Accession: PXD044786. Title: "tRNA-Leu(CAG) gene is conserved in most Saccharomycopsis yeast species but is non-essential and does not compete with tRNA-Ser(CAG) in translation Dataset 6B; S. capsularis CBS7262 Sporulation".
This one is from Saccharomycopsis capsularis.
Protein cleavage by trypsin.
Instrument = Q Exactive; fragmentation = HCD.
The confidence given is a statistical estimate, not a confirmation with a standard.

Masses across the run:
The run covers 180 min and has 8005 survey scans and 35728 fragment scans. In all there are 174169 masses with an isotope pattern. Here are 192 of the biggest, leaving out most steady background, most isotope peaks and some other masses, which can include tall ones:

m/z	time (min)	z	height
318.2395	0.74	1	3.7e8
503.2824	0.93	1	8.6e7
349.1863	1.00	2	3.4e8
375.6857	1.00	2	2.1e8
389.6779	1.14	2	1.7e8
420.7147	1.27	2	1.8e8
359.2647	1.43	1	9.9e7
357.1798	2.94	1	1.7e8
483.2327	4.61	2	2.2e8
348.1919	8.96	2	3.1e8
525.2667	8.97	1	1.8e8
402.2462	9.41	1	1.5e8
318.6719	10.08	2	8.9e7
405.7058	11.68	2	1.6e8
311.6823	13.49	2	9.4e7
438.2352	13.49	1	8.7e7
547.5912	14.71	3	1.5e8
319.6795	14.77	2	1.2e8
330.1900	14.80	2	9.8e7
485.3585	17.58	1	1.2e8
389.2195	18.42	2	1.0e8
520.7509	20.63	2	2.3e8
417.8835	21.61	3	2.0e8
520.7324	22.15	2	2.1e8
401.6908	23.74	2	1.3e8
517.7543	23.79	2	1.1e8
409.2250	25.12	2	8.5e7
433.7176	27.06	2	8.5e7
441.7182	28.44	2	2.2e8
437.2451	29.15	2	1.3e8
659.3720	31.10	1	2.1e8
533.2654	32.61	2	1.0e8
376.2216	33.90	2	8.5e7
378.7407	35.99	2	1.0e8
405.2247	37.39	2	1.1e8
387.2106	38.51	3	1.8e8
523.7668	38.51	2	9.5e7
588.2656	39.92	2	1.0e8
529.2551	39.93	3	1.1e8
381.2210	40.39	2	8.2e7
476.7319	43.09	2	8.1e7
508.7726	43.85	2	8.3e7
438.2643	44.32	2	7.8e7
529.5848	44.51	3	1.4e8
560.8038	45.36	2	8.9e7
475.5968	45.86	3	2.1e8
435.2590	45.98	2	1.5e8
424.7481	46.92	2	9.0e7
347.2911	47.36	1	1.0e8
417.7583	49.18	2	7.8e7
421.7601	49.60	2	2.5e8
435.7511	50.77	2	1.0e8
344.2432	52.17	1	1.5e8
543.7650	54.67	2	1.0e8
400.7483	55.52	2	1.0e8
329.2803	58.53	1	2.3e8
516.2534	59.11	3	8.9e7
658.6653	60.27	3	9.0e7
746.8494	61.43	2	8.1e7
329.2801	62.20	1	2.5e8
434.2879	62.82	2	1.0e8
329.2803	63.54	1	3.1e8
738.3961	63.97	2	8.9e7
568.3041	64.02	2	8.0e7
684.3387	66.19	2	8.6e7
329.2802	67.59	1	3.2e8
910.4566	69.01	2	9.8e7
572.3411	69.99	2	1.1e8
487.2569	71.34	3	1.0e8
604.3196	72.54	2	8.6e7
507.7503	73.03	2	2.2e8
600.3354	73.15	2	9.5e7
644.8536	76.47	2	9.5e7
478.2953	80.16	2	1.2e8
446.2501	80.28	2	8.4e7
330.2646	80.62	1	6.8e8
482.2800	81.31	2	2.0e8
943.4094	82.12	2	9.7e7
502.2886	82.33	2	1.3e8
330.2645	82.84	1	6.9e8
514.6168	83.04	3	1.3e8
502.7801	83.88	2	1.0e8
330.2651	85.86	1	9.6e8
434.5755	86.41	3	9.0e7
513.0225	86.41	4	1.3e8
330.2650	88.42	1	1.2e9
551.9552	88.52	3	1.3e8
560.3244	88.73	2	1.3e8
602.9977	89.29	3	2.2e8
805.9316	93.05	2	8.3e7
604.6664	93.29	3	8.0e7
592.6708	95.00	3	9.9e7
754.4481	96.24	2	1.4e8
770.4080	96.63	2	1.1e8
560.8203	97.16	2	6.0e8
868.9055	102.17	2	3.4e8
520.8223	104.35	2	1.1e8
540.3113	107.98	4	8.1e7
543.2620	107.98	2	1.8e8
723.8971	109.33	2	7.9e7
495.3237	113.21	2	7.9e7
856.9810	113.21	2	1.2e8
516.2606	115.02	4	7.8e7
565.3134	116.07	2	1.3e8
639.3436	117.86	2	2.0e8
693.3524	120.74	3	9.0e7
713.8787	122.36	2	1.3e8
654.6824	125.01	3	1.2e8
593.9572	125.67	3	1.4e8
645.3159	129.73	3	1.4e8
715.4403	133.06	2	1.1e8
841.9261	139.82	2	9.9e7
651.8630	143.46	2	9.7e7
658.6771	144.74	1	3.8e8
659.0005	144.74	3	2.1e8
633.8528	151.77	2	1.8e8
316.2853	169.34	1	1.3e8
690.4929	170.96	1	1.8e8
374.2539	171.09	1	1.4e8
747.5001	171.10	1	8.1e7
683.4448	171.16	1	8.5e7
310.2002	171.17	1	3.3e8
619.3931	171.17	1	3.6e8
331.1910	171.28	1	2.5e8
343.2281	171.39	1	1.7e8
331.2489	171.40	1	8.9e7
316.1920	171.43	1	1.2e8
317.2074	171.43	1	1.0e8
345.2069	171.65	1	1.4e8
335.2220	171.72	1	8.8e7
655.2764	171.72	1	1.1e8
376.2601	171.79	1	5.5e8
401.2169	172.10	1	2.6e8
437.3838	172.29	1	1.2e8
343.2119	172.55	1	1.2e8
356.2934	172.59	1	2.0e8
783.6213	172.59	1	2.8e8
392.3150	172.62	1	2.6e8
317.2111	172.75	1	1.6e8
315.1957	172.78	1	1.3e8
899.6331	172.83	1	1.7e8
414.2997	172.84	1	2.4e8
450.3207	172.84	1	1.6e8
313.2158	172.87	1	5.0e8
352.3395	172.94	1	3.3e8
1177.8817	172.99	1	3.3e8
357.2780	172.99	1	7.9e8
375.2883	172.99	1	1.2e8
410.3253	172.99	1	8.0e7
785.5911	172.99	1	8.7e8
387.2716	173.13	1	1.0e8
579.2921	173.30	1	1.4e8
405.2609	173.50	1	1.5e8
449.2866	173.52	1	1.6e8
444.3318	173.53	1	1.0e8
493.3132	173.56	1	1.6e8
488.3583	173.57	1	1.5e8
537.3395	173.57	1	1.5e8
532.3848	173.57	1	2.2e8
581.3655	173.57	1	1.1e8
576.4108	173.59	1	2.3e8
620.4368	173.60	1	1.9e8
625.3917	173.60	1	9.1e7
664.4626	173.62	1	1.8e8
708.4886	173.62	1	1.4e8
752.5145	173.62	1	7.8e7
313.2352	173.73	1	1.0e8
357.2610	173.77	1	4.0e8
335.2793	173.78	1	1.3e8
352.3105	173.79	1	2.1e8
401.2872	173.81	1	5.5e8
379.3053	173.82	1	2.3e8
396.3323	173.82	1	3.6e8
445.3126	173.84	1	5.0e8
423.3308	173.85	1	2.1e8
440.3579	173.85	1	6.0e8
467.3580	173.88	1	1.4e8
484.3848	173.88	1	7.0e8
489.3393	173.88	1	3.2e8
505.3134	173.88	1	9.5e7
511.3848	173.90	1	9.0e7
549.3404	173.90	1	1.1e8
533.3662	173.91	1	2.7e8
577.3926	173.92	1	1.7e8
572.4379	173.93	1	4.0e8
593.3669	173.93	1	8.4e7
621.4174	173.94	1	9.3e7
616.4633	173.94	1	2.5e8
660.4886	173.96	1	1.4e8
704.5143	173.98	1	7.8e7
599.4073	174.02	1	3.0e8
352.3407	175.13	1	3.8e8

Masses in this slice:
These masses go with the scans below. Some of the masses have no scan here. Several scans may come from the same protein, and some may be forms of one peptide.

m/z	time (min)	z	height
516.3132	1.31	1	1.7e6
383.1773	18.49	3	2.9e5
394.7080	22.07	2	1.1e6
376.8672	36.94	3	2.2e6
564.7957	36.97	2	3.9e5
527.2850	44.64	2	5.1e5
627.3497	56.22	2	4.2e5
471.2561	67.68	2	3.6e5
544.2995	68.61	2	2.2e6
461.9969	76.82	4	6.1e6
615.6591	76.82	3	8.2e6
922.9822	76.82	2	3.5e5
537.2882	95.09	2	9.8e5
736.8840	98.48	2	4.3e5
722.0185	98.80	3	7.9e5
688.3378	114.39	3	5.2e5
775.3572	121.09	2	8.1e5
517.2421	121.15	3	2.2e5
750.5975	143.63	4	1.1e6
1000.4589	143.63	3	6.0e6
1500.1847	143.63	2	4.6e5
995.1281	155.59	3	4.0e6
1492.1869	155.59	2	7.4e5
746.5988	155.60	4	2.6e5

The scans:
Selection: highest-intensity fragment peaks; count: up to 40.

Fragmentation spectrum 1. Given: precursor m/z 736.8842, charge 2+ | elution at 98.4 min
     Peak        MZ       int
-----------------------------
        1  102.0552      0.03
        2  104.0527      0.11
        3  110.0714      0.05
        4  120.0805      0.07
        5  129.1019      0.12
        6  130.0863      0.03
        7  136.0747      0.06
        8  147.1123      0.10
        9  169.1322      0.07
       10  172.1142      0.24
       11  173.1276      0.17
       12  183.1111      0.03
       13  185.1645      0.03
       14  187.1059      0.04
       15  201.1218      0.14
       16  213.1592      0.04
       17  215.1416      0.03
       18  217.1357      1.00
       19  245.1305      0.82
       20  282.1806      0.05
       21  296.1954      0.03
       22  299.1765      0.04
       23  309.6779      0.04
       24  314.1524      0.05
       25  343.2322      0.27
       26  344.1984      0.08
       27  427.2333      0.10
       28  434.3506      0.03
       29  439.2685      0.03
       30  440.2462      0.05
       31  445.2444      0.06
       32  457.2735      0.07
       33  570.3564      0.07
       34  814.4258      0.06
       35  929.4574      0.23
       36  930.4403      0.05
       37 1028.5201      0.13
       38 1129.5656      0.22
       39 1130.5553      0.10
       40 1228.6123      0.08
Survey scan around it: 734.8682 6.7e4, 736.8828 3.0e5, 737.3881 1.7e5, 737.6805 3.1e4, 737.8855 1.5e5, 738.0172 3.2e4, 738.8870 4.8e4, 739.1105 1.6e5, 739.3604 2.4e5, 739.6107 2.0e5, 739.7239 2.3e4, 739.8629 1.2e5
Interpreted peaks: 147.11 -> y1, 343.23 -> y3, 457.27 -> y4, 570.36 -> y5, 814.43 -> y7, 929.46 -> y8, 1028.52 -> y9, 1129.57 -> y10, 245.13 -> b2, 344.20 -> b3, 445.24 -> b4, 129.10 -> y1-H2O, 130.09 -> y1-NH3, 440.25 -> y4-NH3, 427.23 -> b4-H2O, 217.14 -> a2, 173.13 -> VT-CO internal, 183.11 -> VT-H2O internal, 185.16 -> LV-CO internal, 201.12 -> VT internal, 213.16 -> LV internal, 102.06 -> imm. E, 104.05 -> imm. M
Matches:
#1 MLVTVDEDLNPVK: very high, 99%
From: 26S proteasome regulatory subunit RPN1 (DASC09_015400, A0AAV5QI99, Saccharomycopsis crataegensis)

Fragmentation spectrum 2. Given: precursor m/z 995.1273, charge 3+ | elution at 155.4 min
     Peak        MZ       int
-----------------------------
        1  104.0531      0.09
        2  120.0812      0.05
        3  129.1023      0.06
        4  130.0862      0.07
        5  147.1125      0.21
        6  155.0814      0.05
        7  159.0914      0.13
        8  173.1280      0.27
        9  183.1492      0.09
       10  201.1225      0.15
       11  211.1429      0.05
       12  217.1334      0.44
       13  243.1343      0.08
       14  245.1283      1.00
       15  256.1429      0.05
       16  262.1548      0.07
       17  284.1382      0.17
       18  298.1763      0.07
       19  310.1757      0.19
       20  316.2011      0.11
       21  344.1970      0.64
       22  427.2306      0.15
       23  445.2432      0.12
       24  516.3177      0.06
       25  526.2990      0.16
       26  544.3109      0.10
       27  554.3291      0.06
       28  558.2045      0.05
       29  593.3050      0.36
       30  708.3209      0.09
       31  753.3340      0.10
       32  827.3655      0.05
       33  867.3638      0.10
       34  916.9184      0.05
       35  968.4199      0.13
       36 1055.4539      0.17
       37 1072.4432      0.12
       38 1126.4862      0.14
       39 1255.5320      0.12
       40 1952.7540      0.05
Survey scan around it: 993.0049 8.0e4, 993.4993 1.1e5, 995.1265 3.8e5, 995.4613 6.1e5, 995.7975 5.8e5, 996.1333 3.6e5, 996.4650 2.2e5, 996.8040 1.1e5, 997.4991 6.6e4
Interpreted peaks: 147.11 -> y1, 310.18 -> y2, 593.31 -> y4, 753.33 -> y5, 968.42 -> y7, 1055.45 -> y8, 1126.49 -> y9, 1255.53 -> y10, 201.12 -> b2, 298.18 -> b3, 445.24 -> b4, 544.31 -> b5, 129.10 -> y1-H2O, 130.09 -> y1-NH3, 427.23 -> b4-H2O, 526.30 -> b5-H2O, 173.13 -> a2, 516.32 -> a5, 183.15 -> PI-CO internal, 211.14 -> PI internal, 217.13 -> PF-CO internal, 243.13 -> IE internal, 245.13 -> PF internal, 256.14 -> PW-CO internal, 284.14 -> PW internal, 344.20 -> VPF internal, 554.33 -> PFVPI internal, 104.05 -> imm. M, 120.08 -> imm. F, 159.09 -> imm. W
Matches:
#1 TVPFVPISGWNGDNMIEASTNC[+57.0215]PWYK: high, 90%
From: Elongation factor 1-alpha (DASC09_009800, A0AAV5QFD5, Saccharomycopsis crataegensis)

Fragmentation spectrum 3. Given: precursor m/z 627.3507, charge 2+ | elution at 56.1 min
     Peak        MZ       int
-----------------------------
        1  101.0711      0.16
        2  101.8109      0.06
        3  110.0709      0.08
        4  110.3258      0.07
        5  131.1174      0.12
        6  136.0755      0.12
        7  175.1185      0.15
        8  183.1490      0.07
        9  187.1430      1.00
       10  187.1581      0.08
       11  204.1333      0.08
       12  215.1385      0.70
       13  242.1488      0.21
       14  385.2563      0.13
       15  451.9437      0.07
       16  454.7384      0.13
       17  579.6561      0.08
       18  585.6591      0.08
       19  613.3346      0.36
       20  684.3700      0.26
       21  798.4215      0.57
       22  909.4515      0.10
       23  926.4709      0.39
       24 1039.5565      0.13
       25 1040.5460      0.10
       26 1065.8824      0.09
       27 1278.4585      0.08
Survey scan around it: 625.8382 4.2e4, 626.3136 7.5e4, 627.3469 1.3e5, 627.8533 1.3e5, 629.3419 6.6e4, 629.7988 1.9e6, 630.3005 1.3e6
Interpreted peaks: 175.12 -> y1, 385.26 -> y3, 613.33 -> y6, 684.37 -> y7, 798.42 -> y8, 926.47 -> y9, 1039.56 -> y10, 215.14 -> b2, 909.45 -> y9-NH3, 187.14 -> a2, 242.15 -> IQ internal, 101.07 -> imm. Q
Matches:
#1 TLIQNAGGNPIR: very high, 99%
From: T-complex protein 1 subunit gamma (DASC09_051860, A0AAV5QTI2, Saccharomycopsis crataegensis)

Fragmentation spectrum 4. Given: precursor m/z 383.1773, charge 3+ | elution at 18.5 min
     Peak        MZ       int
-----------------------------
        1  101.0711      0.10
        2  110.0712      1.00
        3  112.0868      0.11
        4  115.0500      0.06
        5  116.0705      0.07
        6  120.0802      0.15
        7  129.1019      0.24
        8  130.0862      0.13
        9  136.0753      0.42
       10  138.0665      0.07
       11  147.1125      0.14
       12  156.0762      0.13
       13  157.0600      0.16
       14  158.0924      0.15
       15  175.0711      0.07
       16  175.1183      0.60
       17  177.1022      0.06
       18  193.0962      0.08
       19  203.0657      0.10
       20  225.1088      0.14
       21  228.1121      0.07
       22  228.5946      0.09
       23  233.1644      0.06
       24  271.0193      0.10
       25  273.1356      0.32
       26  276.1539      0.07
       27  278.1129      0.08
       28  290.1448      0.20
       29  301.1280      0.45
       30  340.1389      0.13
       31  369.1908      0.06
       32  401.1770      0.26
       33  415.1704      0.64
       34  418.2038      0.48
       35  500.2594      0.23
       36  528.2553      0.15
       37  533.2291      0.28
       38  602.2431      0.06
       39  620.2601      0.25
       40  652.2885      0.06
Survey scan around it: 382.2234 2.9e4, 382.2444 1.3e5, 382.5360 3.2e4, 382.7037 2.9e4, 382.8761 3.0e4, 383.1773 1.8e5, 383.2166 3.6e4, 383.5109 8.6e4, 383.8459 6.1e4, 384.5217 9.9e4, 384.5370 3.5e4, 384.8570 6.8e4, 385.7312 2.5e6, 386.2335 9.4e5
Interpreted peaks: 175.12 -> y1, 290.14 -> y2, 418.20 -> y3, 533.23 -> y4, 620.26 -> y5, 301.13 -> b2, 415.17 -> b4, 528.26 -> b5, 158.09 -> y1-NH3, 401.18 -> y3-NH3, 340.14 -> b3-H2O, 273.14 -> a2, 500.26 -> a5, 115.05 -> GG internal, 175.07 -> SD-CO internal, 203.07 -> SD internal, 278.11 -> YGG internal, 101.07 -> imm. Q, 110.07 -> imm. H, 112.09 -> imm. R-NH3, 136.08 -> imm. Y
Matches:
#1 HYGGLSDQDR: very high, 99%
From: NADH dehydrogenase [ubiquinone] flavoprotein 1, mitochondrial (DASC09_044290, A0AAV5QQS4, Saccharomycopsis crataegensis)

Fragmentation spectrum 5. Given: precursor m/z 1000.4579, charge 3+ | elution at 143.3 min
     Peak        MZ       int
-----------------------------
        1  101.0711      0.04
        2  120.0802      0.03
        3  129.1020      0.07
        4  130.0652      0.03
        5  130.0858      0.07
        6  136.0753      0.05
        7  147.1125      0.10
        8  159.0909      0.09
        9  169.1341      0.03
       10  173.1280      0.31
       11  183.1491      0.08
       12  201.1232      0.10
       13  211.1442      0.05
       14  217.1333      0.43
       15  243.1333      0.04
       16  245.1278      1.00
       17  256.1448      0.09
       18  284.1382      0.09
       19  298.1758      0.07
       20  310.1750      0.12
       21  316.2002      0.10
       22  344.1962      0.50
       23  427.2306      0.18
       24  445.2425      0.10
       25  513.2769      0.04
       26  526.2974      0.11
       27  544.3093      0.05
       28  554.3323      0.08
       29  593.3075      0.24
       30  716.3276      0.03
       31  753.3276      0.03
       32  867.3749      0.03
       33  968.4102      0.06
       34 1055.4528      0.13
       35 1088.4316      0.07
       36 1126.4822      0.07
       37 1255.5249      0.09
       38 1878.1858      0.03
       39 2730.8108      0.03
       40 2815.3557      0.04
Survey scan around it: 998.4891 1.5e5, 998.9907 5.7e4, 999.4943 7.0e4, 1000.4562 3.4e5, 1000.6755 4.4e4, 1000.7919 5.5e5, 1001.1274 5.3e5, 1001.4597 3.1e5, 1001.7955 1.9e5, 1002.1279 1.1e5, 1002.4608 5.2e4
Relative to scan 2, this peptide measures about 15.99 Da heavier. Recurring here: that scan's y1, y2, y4, y5, y7, y8, y9 and y10.
Interpreted peaks: 147.11 -> y1, 310.18 -> y2, 593.31 -> y4, 753.33 -> y5, 867.37 -> y6, 968.41 -> y7, 1055.45 -> y8, 1126.48 -> y9, 1255.52 -> y10, 201.12 -> b2, 298.18 -> b3, 445.24 -> b4, 544.31 -> b5, 129.10 -> y1-H2O, 130.09 -> y1-NH3, 427.23 -> b4-H2O, 526.30 -> b5-H2O, 173.13 -> a2, 183.15 -> PI-CO internal, 211.14 -> PI internal, 217.13 -> PF-CO internal, 243.13 -> IE internal, 245.13 -> PF internal, 256.14 -> PW-CO internal, 284.14 -> PW internal, 344.20 -> VPF internal, 554.33 -> PFVPI internal, 120.08 -> imm. F, 136.08 -> imm. Y, 159.09 -> imm. W
Matches:
#1 TVPFVPISGWNGDNM[+15.9949]IEASTNC[+57.0215]PWYK: very high, 98%
From: Elongation factor 1-alpha (DASC09_009800, A0AAV5QFD5, Saccharomycopsis crataegensis)

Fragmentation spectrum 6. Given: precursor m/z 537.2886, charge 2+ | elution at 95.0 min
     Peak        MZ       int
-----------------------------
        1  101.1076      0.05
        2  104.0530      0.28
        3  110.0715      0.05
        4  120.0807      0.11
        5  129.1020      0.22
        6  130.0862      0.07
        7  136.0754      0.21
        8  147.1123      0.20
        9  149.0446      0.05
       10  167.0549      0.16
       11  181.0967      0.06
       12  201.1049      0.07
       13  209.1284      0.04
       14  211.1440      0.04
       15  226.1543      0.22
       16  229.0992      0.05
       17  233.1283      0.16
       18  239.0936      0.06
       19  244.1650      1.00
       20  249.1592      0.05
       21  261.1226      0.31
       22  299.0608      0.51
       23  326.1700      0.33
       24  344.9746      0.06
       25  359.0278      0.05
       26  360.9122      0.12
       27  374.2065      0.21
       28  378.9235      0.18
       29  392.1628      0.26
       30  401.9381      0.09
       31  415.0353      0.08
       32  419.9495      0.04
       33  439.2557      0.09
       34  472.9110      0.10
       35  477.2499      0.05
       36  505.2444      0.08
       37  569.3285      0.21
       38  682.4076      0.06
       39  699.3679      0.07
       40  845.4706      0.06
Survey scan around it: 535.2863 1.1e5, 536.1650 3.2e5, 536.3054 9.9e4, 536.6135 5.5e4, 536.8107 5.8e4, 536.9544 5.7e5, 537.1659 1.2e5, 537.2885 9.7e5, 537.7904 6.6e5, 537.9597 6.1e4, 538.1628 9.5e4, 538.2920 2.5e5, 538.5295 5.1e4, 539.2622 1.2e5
Interpreted peaks: 147.11 -> y1, 244.17 -> y2, 569.33 -> y5, 682.41 -> y6, 845.47 -> y7, 229.10 -> b2, 392.16 -> b3, 505.24 -> b4, 129.10 -> y1-H2O, 130.09 -> y1-NH3, 226.15 -> y2-H2O, 201.10 -> a2, 477.25 -> a4, 211.14 -> LP internal, 233.13 -> PY-CO internal, 261.12 -> PY internal, 326.17 -> PLD internal, 374.21 -> PYL internal, 439.26 -> LPLD internal, 699.37 -> PYLPLD internal, 101.11 -> imm. K, 104.05 -> imm. M, 136.08 -> imm. Y
Matches:
#1 MPYLPLDPK: very high, 99%
From: 2-isopropylmalate synthase (DASC09_004410, A0AAV5QEN4, Saccharomycopsis crataegensis)

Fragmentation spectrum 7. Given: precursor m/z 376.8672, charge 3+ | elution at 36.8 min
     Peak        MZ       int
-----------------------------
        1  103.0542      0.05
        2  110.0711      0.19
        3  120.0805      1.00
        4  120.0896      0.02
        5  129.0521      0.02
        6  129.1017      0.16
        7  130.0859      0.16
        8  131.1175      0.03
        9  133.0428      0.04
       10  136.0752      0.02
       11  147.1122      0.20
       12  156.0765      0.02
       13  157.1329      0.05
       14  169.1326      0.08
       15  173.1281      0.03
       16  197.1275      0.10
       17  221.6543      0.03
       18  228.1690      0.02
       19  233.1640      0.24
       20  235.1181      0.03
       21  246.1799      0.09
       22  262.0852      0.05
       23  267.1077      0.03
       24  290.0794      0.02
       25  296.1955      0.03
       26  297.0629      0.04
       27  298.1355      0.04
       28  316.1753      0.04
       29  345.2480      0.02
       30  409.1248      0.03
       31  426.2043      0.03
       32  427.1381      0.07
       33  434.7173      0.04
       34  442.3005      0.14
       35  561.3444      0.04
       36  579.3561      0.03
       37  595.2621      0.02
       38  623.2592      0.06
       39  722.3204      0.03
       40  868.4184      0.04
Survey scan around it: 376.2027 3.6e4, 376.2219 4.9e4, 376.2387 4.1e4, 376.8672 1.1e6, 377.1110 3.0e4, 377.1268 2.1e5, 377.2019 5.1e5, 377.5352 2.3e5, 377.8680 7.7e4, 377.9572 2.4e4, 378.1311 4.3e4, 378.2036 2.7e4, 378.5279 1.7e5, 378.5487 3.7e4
Interpreted peaks: 147.11 -> y1, 246.18 -> y2, 345.25 -> y3, 173.13 -> y3^2, 442.30 -> y4, 221.65 -> y4^2, 579.36 -> y5, 868.42 -> y7, 434.72 -> y7^2, 129.10 -> y1-H2O, 130.09 -> y1-NH3, 228.17 -> y2-H2O, 426.20 -> y7-NH3^2, 233.16 -> a2, 169.13 -> PV-CO internal, 197.13 -> PV internal, 235.12 -> HP internal, 262.09 -> C[+57.0215]E-CO internal, 267.11 -> EH internal, 290.08 -> C[+57.0215]E internal, 296.20 -> PVV internal, 409.12 -> C[+57.0215]EH-H2O internal, 427.14 -> C[+57.0215]EH internal, 110.07 -> imm. H, 120.08 -> imm. F, 133.04 -> imm. C(cam)
Matches:
#1 FIC[+57.0215]EHPVVK: very high, 99%
From: Succinate-semialdehyde dehydrogenase (DASC09_010350, A0AAV5QH55, Saccharomycopsis crataegensis)

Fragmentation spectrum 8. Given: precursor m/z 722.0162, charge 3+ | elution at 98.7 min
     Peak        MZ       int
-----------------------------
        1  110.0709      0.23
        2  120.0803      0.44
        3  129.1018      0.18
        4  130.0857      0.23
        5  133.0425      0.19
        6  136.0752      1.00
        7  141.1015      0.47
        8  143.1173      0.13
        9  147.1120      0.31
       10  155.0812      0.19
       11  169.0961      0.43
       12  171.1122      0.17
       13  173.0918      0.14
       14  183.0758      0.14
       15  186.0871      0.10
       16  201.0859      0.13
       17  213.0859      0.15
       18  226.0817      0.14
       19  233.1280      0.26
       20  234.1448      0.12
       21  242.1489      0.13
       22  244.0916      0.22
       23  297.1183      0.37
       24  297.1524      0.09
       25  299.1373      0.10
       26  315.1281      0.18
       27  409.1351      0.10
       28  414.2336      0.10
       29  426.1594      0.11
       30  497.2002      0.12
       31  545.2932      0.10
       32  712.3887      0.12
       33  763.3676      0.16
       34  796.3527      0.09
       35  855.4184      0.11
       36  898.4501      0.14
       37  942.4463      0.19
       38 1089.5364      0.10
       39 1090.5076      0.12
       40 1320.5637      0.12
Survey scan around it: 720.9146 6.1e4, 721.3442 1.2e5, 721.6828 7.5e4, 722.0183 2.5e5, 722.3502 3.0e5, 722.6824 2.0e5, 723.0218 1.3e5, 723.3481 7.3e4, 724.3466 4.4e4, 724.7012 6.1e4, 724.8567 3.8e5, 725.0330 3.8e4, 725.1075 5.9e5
Interpreted peaks: 147.11 -> y1, 855.42 -> y8, 942.45 -> y9, 1089.54 -> y10, 169.10 -> b2, 129.10 -> y1-H2O, 130.09 -> y1-NH3, 141.10 -> a2, 244.09 -> QD internal, 315.13 -> QDA internal, 110.07 -> imm. H, 120.08 -> imm. F, 133.04 -> imm. C(cam), 136.08 -> imm. Y
Matches:
#1 APYGGSLVVC[+57.0215]AFSGSHQDAIK: high, 90%
From: 2-isopropylmalate synthase (DASC09_004410, A0AAV5QEN4, Saccharomycopsis crataegensis)

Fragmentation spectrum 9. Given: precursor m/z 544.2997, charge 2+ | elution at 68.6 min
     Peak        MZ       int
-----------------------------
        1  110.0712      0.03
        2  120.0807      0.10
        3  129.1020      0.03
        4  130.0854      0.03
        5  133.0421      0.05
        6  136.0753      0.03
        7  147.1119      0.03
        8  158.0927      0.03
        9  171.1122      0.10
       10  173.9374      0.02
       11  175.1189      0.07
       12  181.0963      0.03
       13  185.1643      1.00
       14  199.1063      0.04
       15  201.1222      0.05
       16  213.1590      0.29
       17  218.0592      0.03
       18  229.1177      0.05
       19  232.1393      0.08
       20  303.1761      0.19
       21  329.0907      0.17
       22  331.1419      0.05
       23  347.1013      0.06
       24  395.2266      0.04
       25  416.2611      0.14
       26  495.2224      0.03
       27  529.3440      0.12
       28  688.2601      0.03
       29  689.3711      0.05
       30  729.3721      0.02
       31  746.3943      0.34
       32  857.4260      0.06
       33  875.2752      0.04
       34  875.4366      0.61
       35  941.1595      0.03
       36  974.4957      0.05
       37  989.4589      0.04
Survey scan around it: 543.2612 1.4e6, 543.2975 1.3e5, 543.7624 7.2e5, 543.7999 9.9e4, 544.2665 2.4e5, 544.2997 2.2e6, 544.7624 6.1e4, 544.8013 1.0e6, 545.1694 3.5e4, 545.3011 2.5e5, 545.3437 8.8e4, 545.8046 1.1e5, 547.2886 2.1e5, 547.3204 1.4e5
Interpreted peaks: 175.12 -> y1, 232.14 -> y2, 303.18 -> y3, 416.26 -> y4, 529.34 -> y5, 689.37 -> y6, 746.39 -> y7, 875.44 -> y8, 974.50 -> y9, 213.16 -> b2, 158.09 -> y1-NH3, 729.37 -> y7-NH3, 857.43 -> y8-H2O, 185.16 -> a2, 201.12 -> VE-CO internal, 218.06 -> GC[+57.0215] internal, 229.12 -> VE internal, 329.09 -> EGC[+57.0215]-H2O internal, 331.14 -> GC[+57.0215]L internal, 347.10 -> EGC[+57.0215] internal, 133.04 -> imm. C(cam)
Matches:
#1 LVEGC[+57.0215]LLAGR: very high, 99%
From: NADH dehydrogenase [ubiquinone] flavoprotein 1, mitochondrial (DASC09_044290, A0AAV5QQS4, Saccharomycopsis crataegensis)

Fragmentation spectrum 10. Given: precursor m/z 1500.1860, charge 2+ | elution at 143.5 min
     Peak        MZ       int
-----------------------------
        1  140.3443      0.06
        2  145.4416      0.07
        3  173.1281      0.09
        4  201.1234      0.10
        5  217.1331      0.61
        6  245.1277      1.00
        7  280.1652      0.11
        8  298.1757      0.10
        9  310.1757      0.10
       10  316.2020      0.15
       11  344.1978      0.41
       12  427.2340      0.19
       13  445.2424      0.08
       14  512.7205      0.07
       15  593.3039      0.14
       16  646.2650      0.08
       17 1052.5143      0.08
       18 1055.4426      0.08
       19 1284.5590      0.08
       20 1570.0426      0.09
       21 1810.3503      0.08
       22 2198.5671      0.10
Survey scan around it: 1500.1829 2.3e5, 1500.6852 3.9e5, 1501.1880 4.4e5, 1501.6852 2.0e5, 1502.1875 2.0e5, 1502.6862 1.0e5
Same neutral mass as scan 5, at another charge and at about the same time. Recurring here: scan 5's b2, b3, b4, y2, y4 and y8.
Interpreted peaks: 310.18 -> y2, 593.30 -> y4, 1055.44 -> y8, 201.12 -> b2, 298.18 -> b3, 445.24 -> b4, 280.17 -> b3-H2O, 427.23 -> b4-H2O, 173.13 -> a2, 344.20 -> VPF internal
Matches:
#1 TVPFVPISGWNGDNM[+15.9949]IEASTNC[+57.0215]PWYK: low, 60%
From: Elongation factor 1-alpha (DASC09_009800, A0AAV5QFD5, Saccharomycopsis crataegensis), if the peptide is right

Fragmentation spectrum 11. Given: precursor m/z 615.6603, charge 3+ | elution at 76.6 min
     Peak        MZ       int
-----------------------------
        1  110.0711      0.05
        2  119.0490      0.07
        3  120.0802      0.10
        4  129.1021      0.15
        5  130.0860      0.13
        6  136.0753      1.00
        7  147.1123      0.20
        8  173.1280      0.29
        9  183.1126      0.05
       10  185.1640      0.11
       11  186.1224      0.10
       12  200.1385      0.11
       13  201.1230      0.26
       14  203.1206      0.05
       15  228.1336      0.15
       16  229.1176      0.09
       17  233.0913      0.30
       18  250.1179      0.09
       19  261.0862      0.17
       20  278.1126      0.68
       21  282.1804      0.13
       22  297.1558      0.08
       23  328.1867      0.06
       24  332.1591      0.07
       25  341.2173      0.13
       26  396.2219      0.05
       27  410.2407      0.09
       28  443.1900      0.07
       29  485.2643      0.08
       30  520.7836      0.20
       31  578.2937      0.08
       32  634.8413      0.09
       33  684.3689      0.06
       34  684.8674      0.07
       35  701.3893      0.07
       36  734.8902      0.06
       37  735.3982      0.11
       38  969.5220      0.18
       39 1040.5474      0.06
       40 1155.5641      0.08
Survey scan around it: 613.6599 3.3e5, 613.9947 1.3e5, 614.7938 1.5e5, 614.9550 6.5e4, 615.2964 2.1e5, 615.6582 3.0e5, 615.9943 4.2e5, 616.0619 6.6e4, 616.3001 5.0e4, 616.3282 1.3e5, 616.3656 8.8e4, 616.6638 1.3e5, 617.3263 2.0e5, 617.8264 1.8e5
Interpreted peaks: 147.11 -> y1, 969.52 -> y8, 485.26 -> y8^2, 1040.55 -> y9, 520.78 -> y9^2, 578.29 -> y10^2, 634.84 -> y11^2, 684.37 -> y12^2, 734.89 -> y13^2, 278.11 -> b2, 129.10 -> y1-H2O, 130.09 -> y1-NH3, 261.09 -> b2-NH3, 250.12 -> a2, 173.13 -> VT-CO internal, 183.11 -> VT-H2O internal, 201.12 -> VT internal, 229.12 -> ID internal, 328.19 -> VID internal, 110.07 -> imm. H, 120.08 -> imm. F, 136.08 -> imm. Y, 684.87 -> y12^2 isotope, 735.40 -> y13^2 isotope
Matches:
#1 YNVTVIDAPGHRDFIK: very high, 99%
From: Elongation factor 1-alpha (DASC09_009800, A0AAV5QFD5, Saccharomycopsis crataegensis)

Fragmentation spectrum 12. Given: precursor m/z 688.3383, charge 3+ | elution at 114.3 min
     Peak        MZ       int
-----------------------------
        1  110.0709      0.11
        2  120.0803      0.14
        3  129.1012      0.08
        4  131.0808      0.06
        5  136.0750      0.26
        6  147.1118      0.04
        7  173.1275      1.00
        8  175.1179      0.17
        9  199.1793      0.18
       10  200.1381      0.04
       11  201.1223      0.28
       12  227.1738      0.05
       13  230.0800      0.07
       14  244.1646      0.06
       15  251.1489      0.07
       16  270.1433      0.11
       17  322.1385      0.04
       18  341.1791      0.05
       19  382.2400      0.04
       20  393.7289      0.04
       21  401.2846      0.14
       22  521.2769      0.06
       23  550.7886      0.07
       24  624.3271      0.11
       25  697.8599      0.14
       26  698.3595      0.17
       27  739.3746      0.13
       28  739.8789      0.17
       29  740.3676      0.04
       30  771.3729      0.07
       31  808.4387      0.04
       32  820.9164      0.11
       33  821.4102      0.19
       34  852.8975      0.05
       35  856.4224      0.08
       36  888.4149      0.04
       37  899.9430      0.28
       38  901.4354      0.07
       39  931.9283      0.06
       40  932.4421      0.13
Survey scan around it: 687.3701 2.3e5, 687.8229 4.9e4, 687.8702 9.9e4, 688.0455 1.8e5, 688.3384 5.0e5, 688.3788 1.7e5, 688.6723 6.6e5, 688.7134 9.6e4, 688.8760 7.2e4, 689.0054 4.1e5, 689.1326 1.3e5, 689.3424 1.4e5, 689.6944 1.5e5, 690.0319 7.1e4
Interpreted peaks: 175.12 -> y1, 393.73 -> y6^2, 550.79 -> y9^2, 624.33 -> y10^2, 697.86 -> y11^2, 771.37 -> y12^2, 852.90 -> y13^2, 888.41 -> y14^2, 931.93 -> y15^2, 201.12 -> b2, 739.37 -> y12-CH4SO^2, 856.42 -> y14-CH4SO^2, 899.94 -> y15-CH4SO^2, 270.14 -> b3-H2O, 341.18 -> b4-H2O, 173.13 -> a2, 322.14 -> SAY internal, 120.08 -> imm. F, 136.08 -> imm. Y, 698.36 -> y11^2 isotope, 739.88 -> y12-CH4SO^2 isotope
Matches:
#1 SLSAYM[+15.9949]FFANENRD[+14.0157]IVR: low, 55%
#2 SLSAYM[+15.9949]FFANENR[+14.0157]DIVR: very low, 25%
#3 SLSAYM[+15.9949]FFANE[+14.0157]NRDIVR: very low, 5%
Same sequence; the site is what is uncertain.
From: High-mobility group nucleosome-binding protein (DASC09_008580, A0AAV5QFM2, Saccharomycopsis crataegensis)

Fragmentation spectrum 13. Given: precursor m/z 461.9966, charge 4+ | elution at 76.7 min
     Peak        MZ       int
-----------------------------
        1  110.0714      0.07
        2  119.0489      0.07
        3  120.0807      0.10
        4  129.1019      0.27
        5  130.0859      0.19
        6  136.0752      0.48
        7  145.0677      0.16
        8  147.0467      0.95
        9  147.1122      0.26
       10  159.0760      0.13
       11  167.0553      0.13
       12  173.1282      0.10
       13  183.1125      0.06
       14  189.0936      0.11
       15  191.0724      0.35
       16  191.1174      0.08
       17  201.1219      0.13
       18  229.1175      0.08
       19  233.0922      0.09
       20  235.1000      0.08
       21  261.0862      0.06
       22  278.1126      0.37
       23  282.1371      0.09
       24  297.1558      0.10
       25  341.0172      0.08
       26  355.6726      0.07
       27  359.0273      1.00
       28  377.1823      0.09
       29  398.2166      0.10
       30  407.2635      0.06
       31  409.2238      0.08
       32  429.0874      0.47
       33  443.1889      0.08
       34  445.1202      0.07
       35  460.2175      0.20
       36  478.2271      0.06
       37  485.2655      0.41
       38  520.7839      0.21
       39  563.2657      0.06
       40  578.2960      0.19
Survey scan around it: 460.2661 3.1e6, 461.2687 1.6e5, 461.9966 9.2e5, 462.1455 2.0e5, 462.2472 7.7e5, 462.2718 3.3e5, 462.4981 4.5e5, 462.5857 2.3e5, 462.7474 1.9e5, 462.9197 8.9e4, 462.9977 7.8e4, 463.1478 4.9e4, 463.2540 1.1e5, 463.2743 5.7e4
The same neutral mass as scan 11, in a different charge state and at about the same time. The peaks in common include that scan's b2, y1, y8^2, y9^2 and y10^2.
Interpreted peaks: 147.11 -> y1, 407.26 -> y3, 485.27 -> y8^2, 520.78 -> y9^2, 578.30 -> y10^2, 278.11 -> b2, 377.18 -> b3, 478.23 -> b4, 129.10 -> y1-H2O, 130.09 -> y1-NH3, 261.09 -> b2-NH3, 460.22 -> b4-H2O, 563.27 -> PGHRD internal, 110.07 -> imm. H, 120.08 -> imm. F, 136.08 -> imm. Y
Matches:
#1 YNVTVIDAPGHRDFIK: very high, 99%
From: Elongation factor 1-alpha (DASC09_009800, A0AAV5QFD5, Saccharomycopsis crataegensis)

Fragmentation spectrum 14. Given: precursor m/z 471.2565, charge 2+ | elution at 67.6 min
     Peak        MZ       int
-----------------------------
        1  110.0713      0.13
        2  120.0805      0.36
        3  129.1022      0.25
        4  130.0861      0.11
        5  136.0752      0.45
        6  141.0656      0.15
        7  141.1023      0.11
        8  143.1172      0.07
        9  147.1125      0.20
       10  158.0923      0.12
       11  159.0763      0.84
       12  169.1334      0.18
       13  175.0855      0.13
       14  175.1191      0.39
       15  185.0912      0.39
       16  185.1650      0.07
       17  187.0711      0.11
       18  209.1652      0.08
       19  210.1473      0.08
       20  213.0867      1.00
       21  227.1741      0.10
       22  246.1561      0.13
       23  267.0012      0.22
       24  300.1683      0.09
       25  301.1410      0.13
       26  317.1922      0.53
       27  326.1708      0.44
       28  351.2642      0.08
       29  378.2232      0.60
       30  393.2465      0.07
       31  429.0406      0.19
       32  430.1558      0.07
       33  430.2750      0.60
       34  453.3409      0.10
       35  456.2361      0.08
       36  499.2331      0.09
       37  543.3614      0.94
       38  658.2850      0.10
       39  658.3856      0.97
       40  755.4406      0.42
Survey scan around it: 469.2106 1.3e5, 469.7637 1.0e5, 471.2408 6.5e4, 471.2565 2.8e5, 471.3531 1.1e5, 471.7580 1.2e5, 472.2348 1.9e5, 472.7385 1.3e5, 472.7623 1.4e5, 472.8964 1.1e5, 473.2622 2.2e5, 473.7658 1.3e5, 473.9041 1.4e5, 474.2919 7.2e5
Interpreted peaks: 175.12 -> y1, 246.16 -> y2, 317.19 -> y3, 430.28 -> y4, 543.36 -> y5, 658.39 -> y6, 755.44 -> y7, 378.22 -> y7^2, 187.07 -> b2, 158.09 -> y1-NH3, 300.17 -> y3-NH3, 159.08 -> a2, 185.09 -> PD-CO internal, 213.09 -> PD internal, 227.17 -> LL internal, 326.17 -> PDL internal
Matches:
#1 DAPDLLAAR: very high, 99%
From: asparagine synthase (glutamine-hydrolyzing) (DASC09_063260, A0AAV5QWQ5, Saccharomycopsis crataegensis)

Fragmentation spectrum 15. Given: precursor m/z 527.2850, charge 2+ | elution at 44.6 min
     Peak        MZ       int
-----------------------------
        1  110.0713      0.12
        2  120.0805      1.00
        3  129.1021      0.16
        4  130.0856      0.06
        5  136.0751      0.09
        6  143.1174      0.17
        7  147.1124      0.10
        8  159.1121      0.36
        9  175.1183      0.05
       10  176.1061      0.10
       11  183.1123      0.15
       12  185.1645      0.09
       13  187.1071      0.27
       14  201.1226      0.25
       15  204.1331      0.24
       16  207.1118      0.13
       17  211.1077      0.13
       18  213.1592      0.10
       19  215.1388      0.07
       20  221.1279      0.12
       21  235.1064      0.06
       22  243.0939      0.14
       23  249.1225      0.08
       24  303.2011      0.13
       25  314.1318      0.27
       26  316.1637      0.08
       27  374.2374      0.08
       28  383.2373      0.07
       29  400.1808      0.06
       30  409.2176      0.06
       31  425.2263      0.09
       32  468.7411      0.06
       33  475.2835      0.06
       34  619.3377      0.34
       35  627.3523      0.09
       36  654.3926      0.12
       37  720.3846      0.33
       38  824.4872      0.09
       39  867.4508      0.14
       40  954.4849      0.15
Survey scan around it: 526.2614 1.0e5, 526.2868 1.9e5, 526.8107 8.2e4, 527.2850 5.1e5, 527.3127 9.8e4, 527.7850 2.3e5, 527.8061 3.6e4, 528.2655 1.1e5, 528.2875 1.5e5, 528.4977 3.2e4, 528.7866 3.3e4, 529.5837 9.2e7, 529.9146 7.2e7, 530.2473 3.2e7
Interpreted peaks: 147.11 -> y1, 204.13 -> y2, 303.20 -> y3, 374.24 -> y4, 475.28 -> y5, 619.34 -> y7, 720.38 -> y8, 867.45 -> y9, 954.48 -> y10, 187.11 -> b2, 129.10 -> y1-H2O, 130.09 -> y1-NH3, 425.23 -> y9-H2O^2, 468.74 -> y10-H2O^2, 316.16 -> b3-H2O, 159.11 -> a2, 207.11 -> SF-CO internal, 221.13 -> FT-CO internal, 235.11 -> SF internal, 249.12 -> FT internal, 120.08 -> imm. F
Matches:
#1 VSFTGSTAVGK: very high, 99%
From: Succinate-semialdehyde dehydrogenase (DASC09_010350, A0AAV5QH55, Saccharomycopsis crataegensis)

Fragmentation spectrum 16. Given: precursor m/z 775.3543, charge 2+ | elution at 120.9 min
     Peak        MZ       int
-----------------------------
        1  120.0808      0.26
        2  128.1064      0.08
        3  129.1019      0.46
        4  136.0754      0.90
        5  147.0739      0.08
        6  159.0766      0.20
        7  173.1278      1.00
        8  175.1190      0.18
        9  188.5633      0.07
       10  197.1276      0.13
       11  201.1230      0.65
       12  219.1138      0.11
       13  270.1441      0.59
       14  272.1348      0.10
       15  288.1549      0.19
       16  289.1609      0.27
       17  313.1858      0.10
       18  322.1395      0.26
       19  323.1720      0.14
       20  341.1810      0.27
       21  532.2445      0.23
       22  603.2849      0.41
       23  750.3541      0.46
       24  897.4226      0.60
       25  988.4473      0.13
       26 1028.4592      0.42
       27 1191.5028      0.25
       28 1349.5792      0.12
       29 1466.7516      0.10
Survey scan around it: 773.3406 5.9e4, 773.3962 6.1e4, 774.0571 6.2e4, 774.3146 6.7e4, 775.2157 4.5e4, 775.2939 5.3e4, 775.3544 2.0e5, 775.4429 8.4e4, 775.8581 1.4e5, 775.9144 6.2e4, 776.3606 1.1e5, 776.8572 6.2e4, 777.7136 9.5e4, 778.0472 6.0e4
Interpreted peaks: 175.12 -> y1, 289.16 -> y2, 532.24 -> y4, 603.28 -> y5, 750.35 -> y6, 897.42 -> y7, 1028.46 -> y8, 1191.50 -> y9, 1349.58 -> y11, 201.12 -> b2, 288.15 -> b3, 272.13 -> y2-NH3, 270.14 -> b3-H2O, 341.18 -> b4-H2O, 173.13 -> a2, 159.08 -> SA internal, 219.11 -> FA internal, 322.14 -> SAY internal, 120.08 -> imm. F, 136.08 -> imm. Y
Matches:
#1 SLSAYMFFANENR: very high, 99%
From: High-mobility group nucleosome-binding protein (DASC09_008580, A0AAV5QFM2, Saccharomycopsis crataegensis)

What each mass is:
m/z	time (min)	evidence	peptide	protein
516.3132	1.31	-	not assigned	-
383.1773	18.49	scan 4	HYGGLSDQDR	NADH dehydrogenase [ubiquinone] flavoprotein 1, mitochondrial (A0AAV5QQS4)
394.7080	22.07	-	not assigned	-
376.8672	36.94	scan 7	FIC[+57.0215]EHPVVK	Succinate-semialdehyde dehydrogenase (A0AAV5QH55)
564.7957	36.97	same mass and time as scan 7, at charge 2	FIC[+57.0215]EHPVVK	Succinate-semialdehyde dehydrogenase (A0AAV5QH55)
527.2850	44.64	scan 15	VSFTGSTAVGK	Succinate-semialdehyde dehydrogenase (A0AAV5QH55)
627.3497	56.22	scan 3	TLIQNAGGNPIR	T-complex protein 1 subunit gamma (A0AAV5QTI2)
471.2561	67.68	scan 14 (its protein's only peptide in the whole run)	DAPDLLAAR	asparagine synthase (glutamine-hydrolyzing) (A0AAV5QWQ5) (rests on one peptide)
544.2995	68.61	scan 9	LVEGC[+57.0215]LLAGR	NADH dehydrogenase [ubiquinone] flavoprotein 1, mitochondrial (A0AAV5QQS4)
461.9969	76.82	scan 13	YNVTVIDAPGHRDFIK	Elongation factor 1-alpha (A0AAV5QFD5)
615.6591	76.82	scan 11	YNVTVIDAPGHRDFIK	Elongation factor 1-alpha (A0AAV5QFD5)
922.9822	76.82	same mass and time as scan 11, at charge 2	YNVTVIDAPGHRDFIK	Elongation factor 1-alpha (A0AAV5QFD5)
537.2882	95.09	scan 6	MPYLPLDPK	2-isopropylmalate synthase (A0AAV5QEN4)
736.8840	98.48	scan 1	MLVTVDEDLNPVK	26S proteasome regulatory subunit RPN1 (A0AAV5QI99)
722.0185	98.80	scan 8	APYGGSLVVC[+57.0215]AFSGSHQDAIK	2-isopropylmalate synthase (A0AAV5QEN4)
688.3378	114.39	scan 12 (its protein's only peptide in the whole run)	SLSAYM[+15.9949]FFANENRD[+14.0157]IVR (site uncertain)	High-mobility group nucleosome-binding protein (A0AAV5QFM2) (rests on one peptide)
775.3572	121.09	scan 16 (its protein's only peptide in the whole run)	SLSAYMFFANENR	High-mobility group nucleosome-binding protein (A0AAV5QFM2) (rests on one peptide)
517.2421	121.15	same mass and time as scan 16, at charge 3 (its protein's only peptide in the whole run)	SLSAYMFFANENR	High-mobility group nucleosome-binding protein (A0AAV5QFM2) (rests on one peptide)
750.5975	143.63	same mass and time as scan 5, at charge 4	TVPFVPISGWNGDNM[+15.9949]IEASTNC[+57.0215]PWYK	Elongation factor 1-alpha (A0AAV5QFD5)
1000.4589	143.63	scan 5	TVPFVPISGWNGDNM[+15.9949]IEASTNC[+57.0215]PWYK	Elongation factor 1-alpha (A0AAV5QFD5)
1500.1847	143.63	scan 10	TVPFVPISGWNGDNM[+15.9949]IEASTNC[+57.0215]PWYK (uncertain)	Elongation factor 1-alpha (A0AAV5QFD5), if the peptide is right
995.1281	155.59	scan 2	TVPFVPISGWNGDNMIEASTNC[+57.0215]PWYK	Elongation factor 1-alpha (A0AAV5QFD5)
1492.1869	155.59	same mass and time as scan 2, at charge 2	TVPFVPISGWNGDNMIEASTNC[+57.0215]PWYK	Elongation factor 1-alpha (A0AAV5QFD5)
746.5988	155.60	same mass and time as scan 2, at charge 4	TVPFVPISGWNGDNMIEASTNC[+57.0215]PWYK	Elongation factor 1-alpha (A0AAV5QFD5)

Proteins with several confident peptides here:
- Scans 2, 5, 11 and 13: 2 peptides of Elongation factor 1-alpha (DASC09_009800, A0AAV5QFD5, Saccharomycopsis crataegensis). These scans cover residues 85-100 and 185-210 of its 459 residues. Scan 10 may belong here too.
- Scans 4 and 9: 2 peptides of NADH dehydrogenase [ubiquinone] flavoprotein 1, mitochondrial (DASC09_044290, A0AAV5QQS4, Saccharomycopsis crataegensis). These scans cover residues 30-39 and 140-149 of its 488 residues.
- Scans 6 and 8: 2 peptides of 2-isopropylmalate synthase (DASC09_004410, A0AAV5QEN4, Saccharomycopsis crataegensis). These scans cover residues 340-360 and 379-387 of its 592 residues.
- Scans 7 and 15: 2 peptides of Succinate-semialdehyde dehydrogenase (DASC09_010350, A0AAV5QH55, Saccharomycopsis crataegensis). These scans cover residues 256-264 and 266-276 of its 521 residues.
- Scans 12 and 16: 2 peptides of High-mobility group nucleosome-binding protein (DASC09_008580, A0AAV5QFM2, Saccharomycopsis crataegensis). These scans cover residues 24-40 of its 99 residues.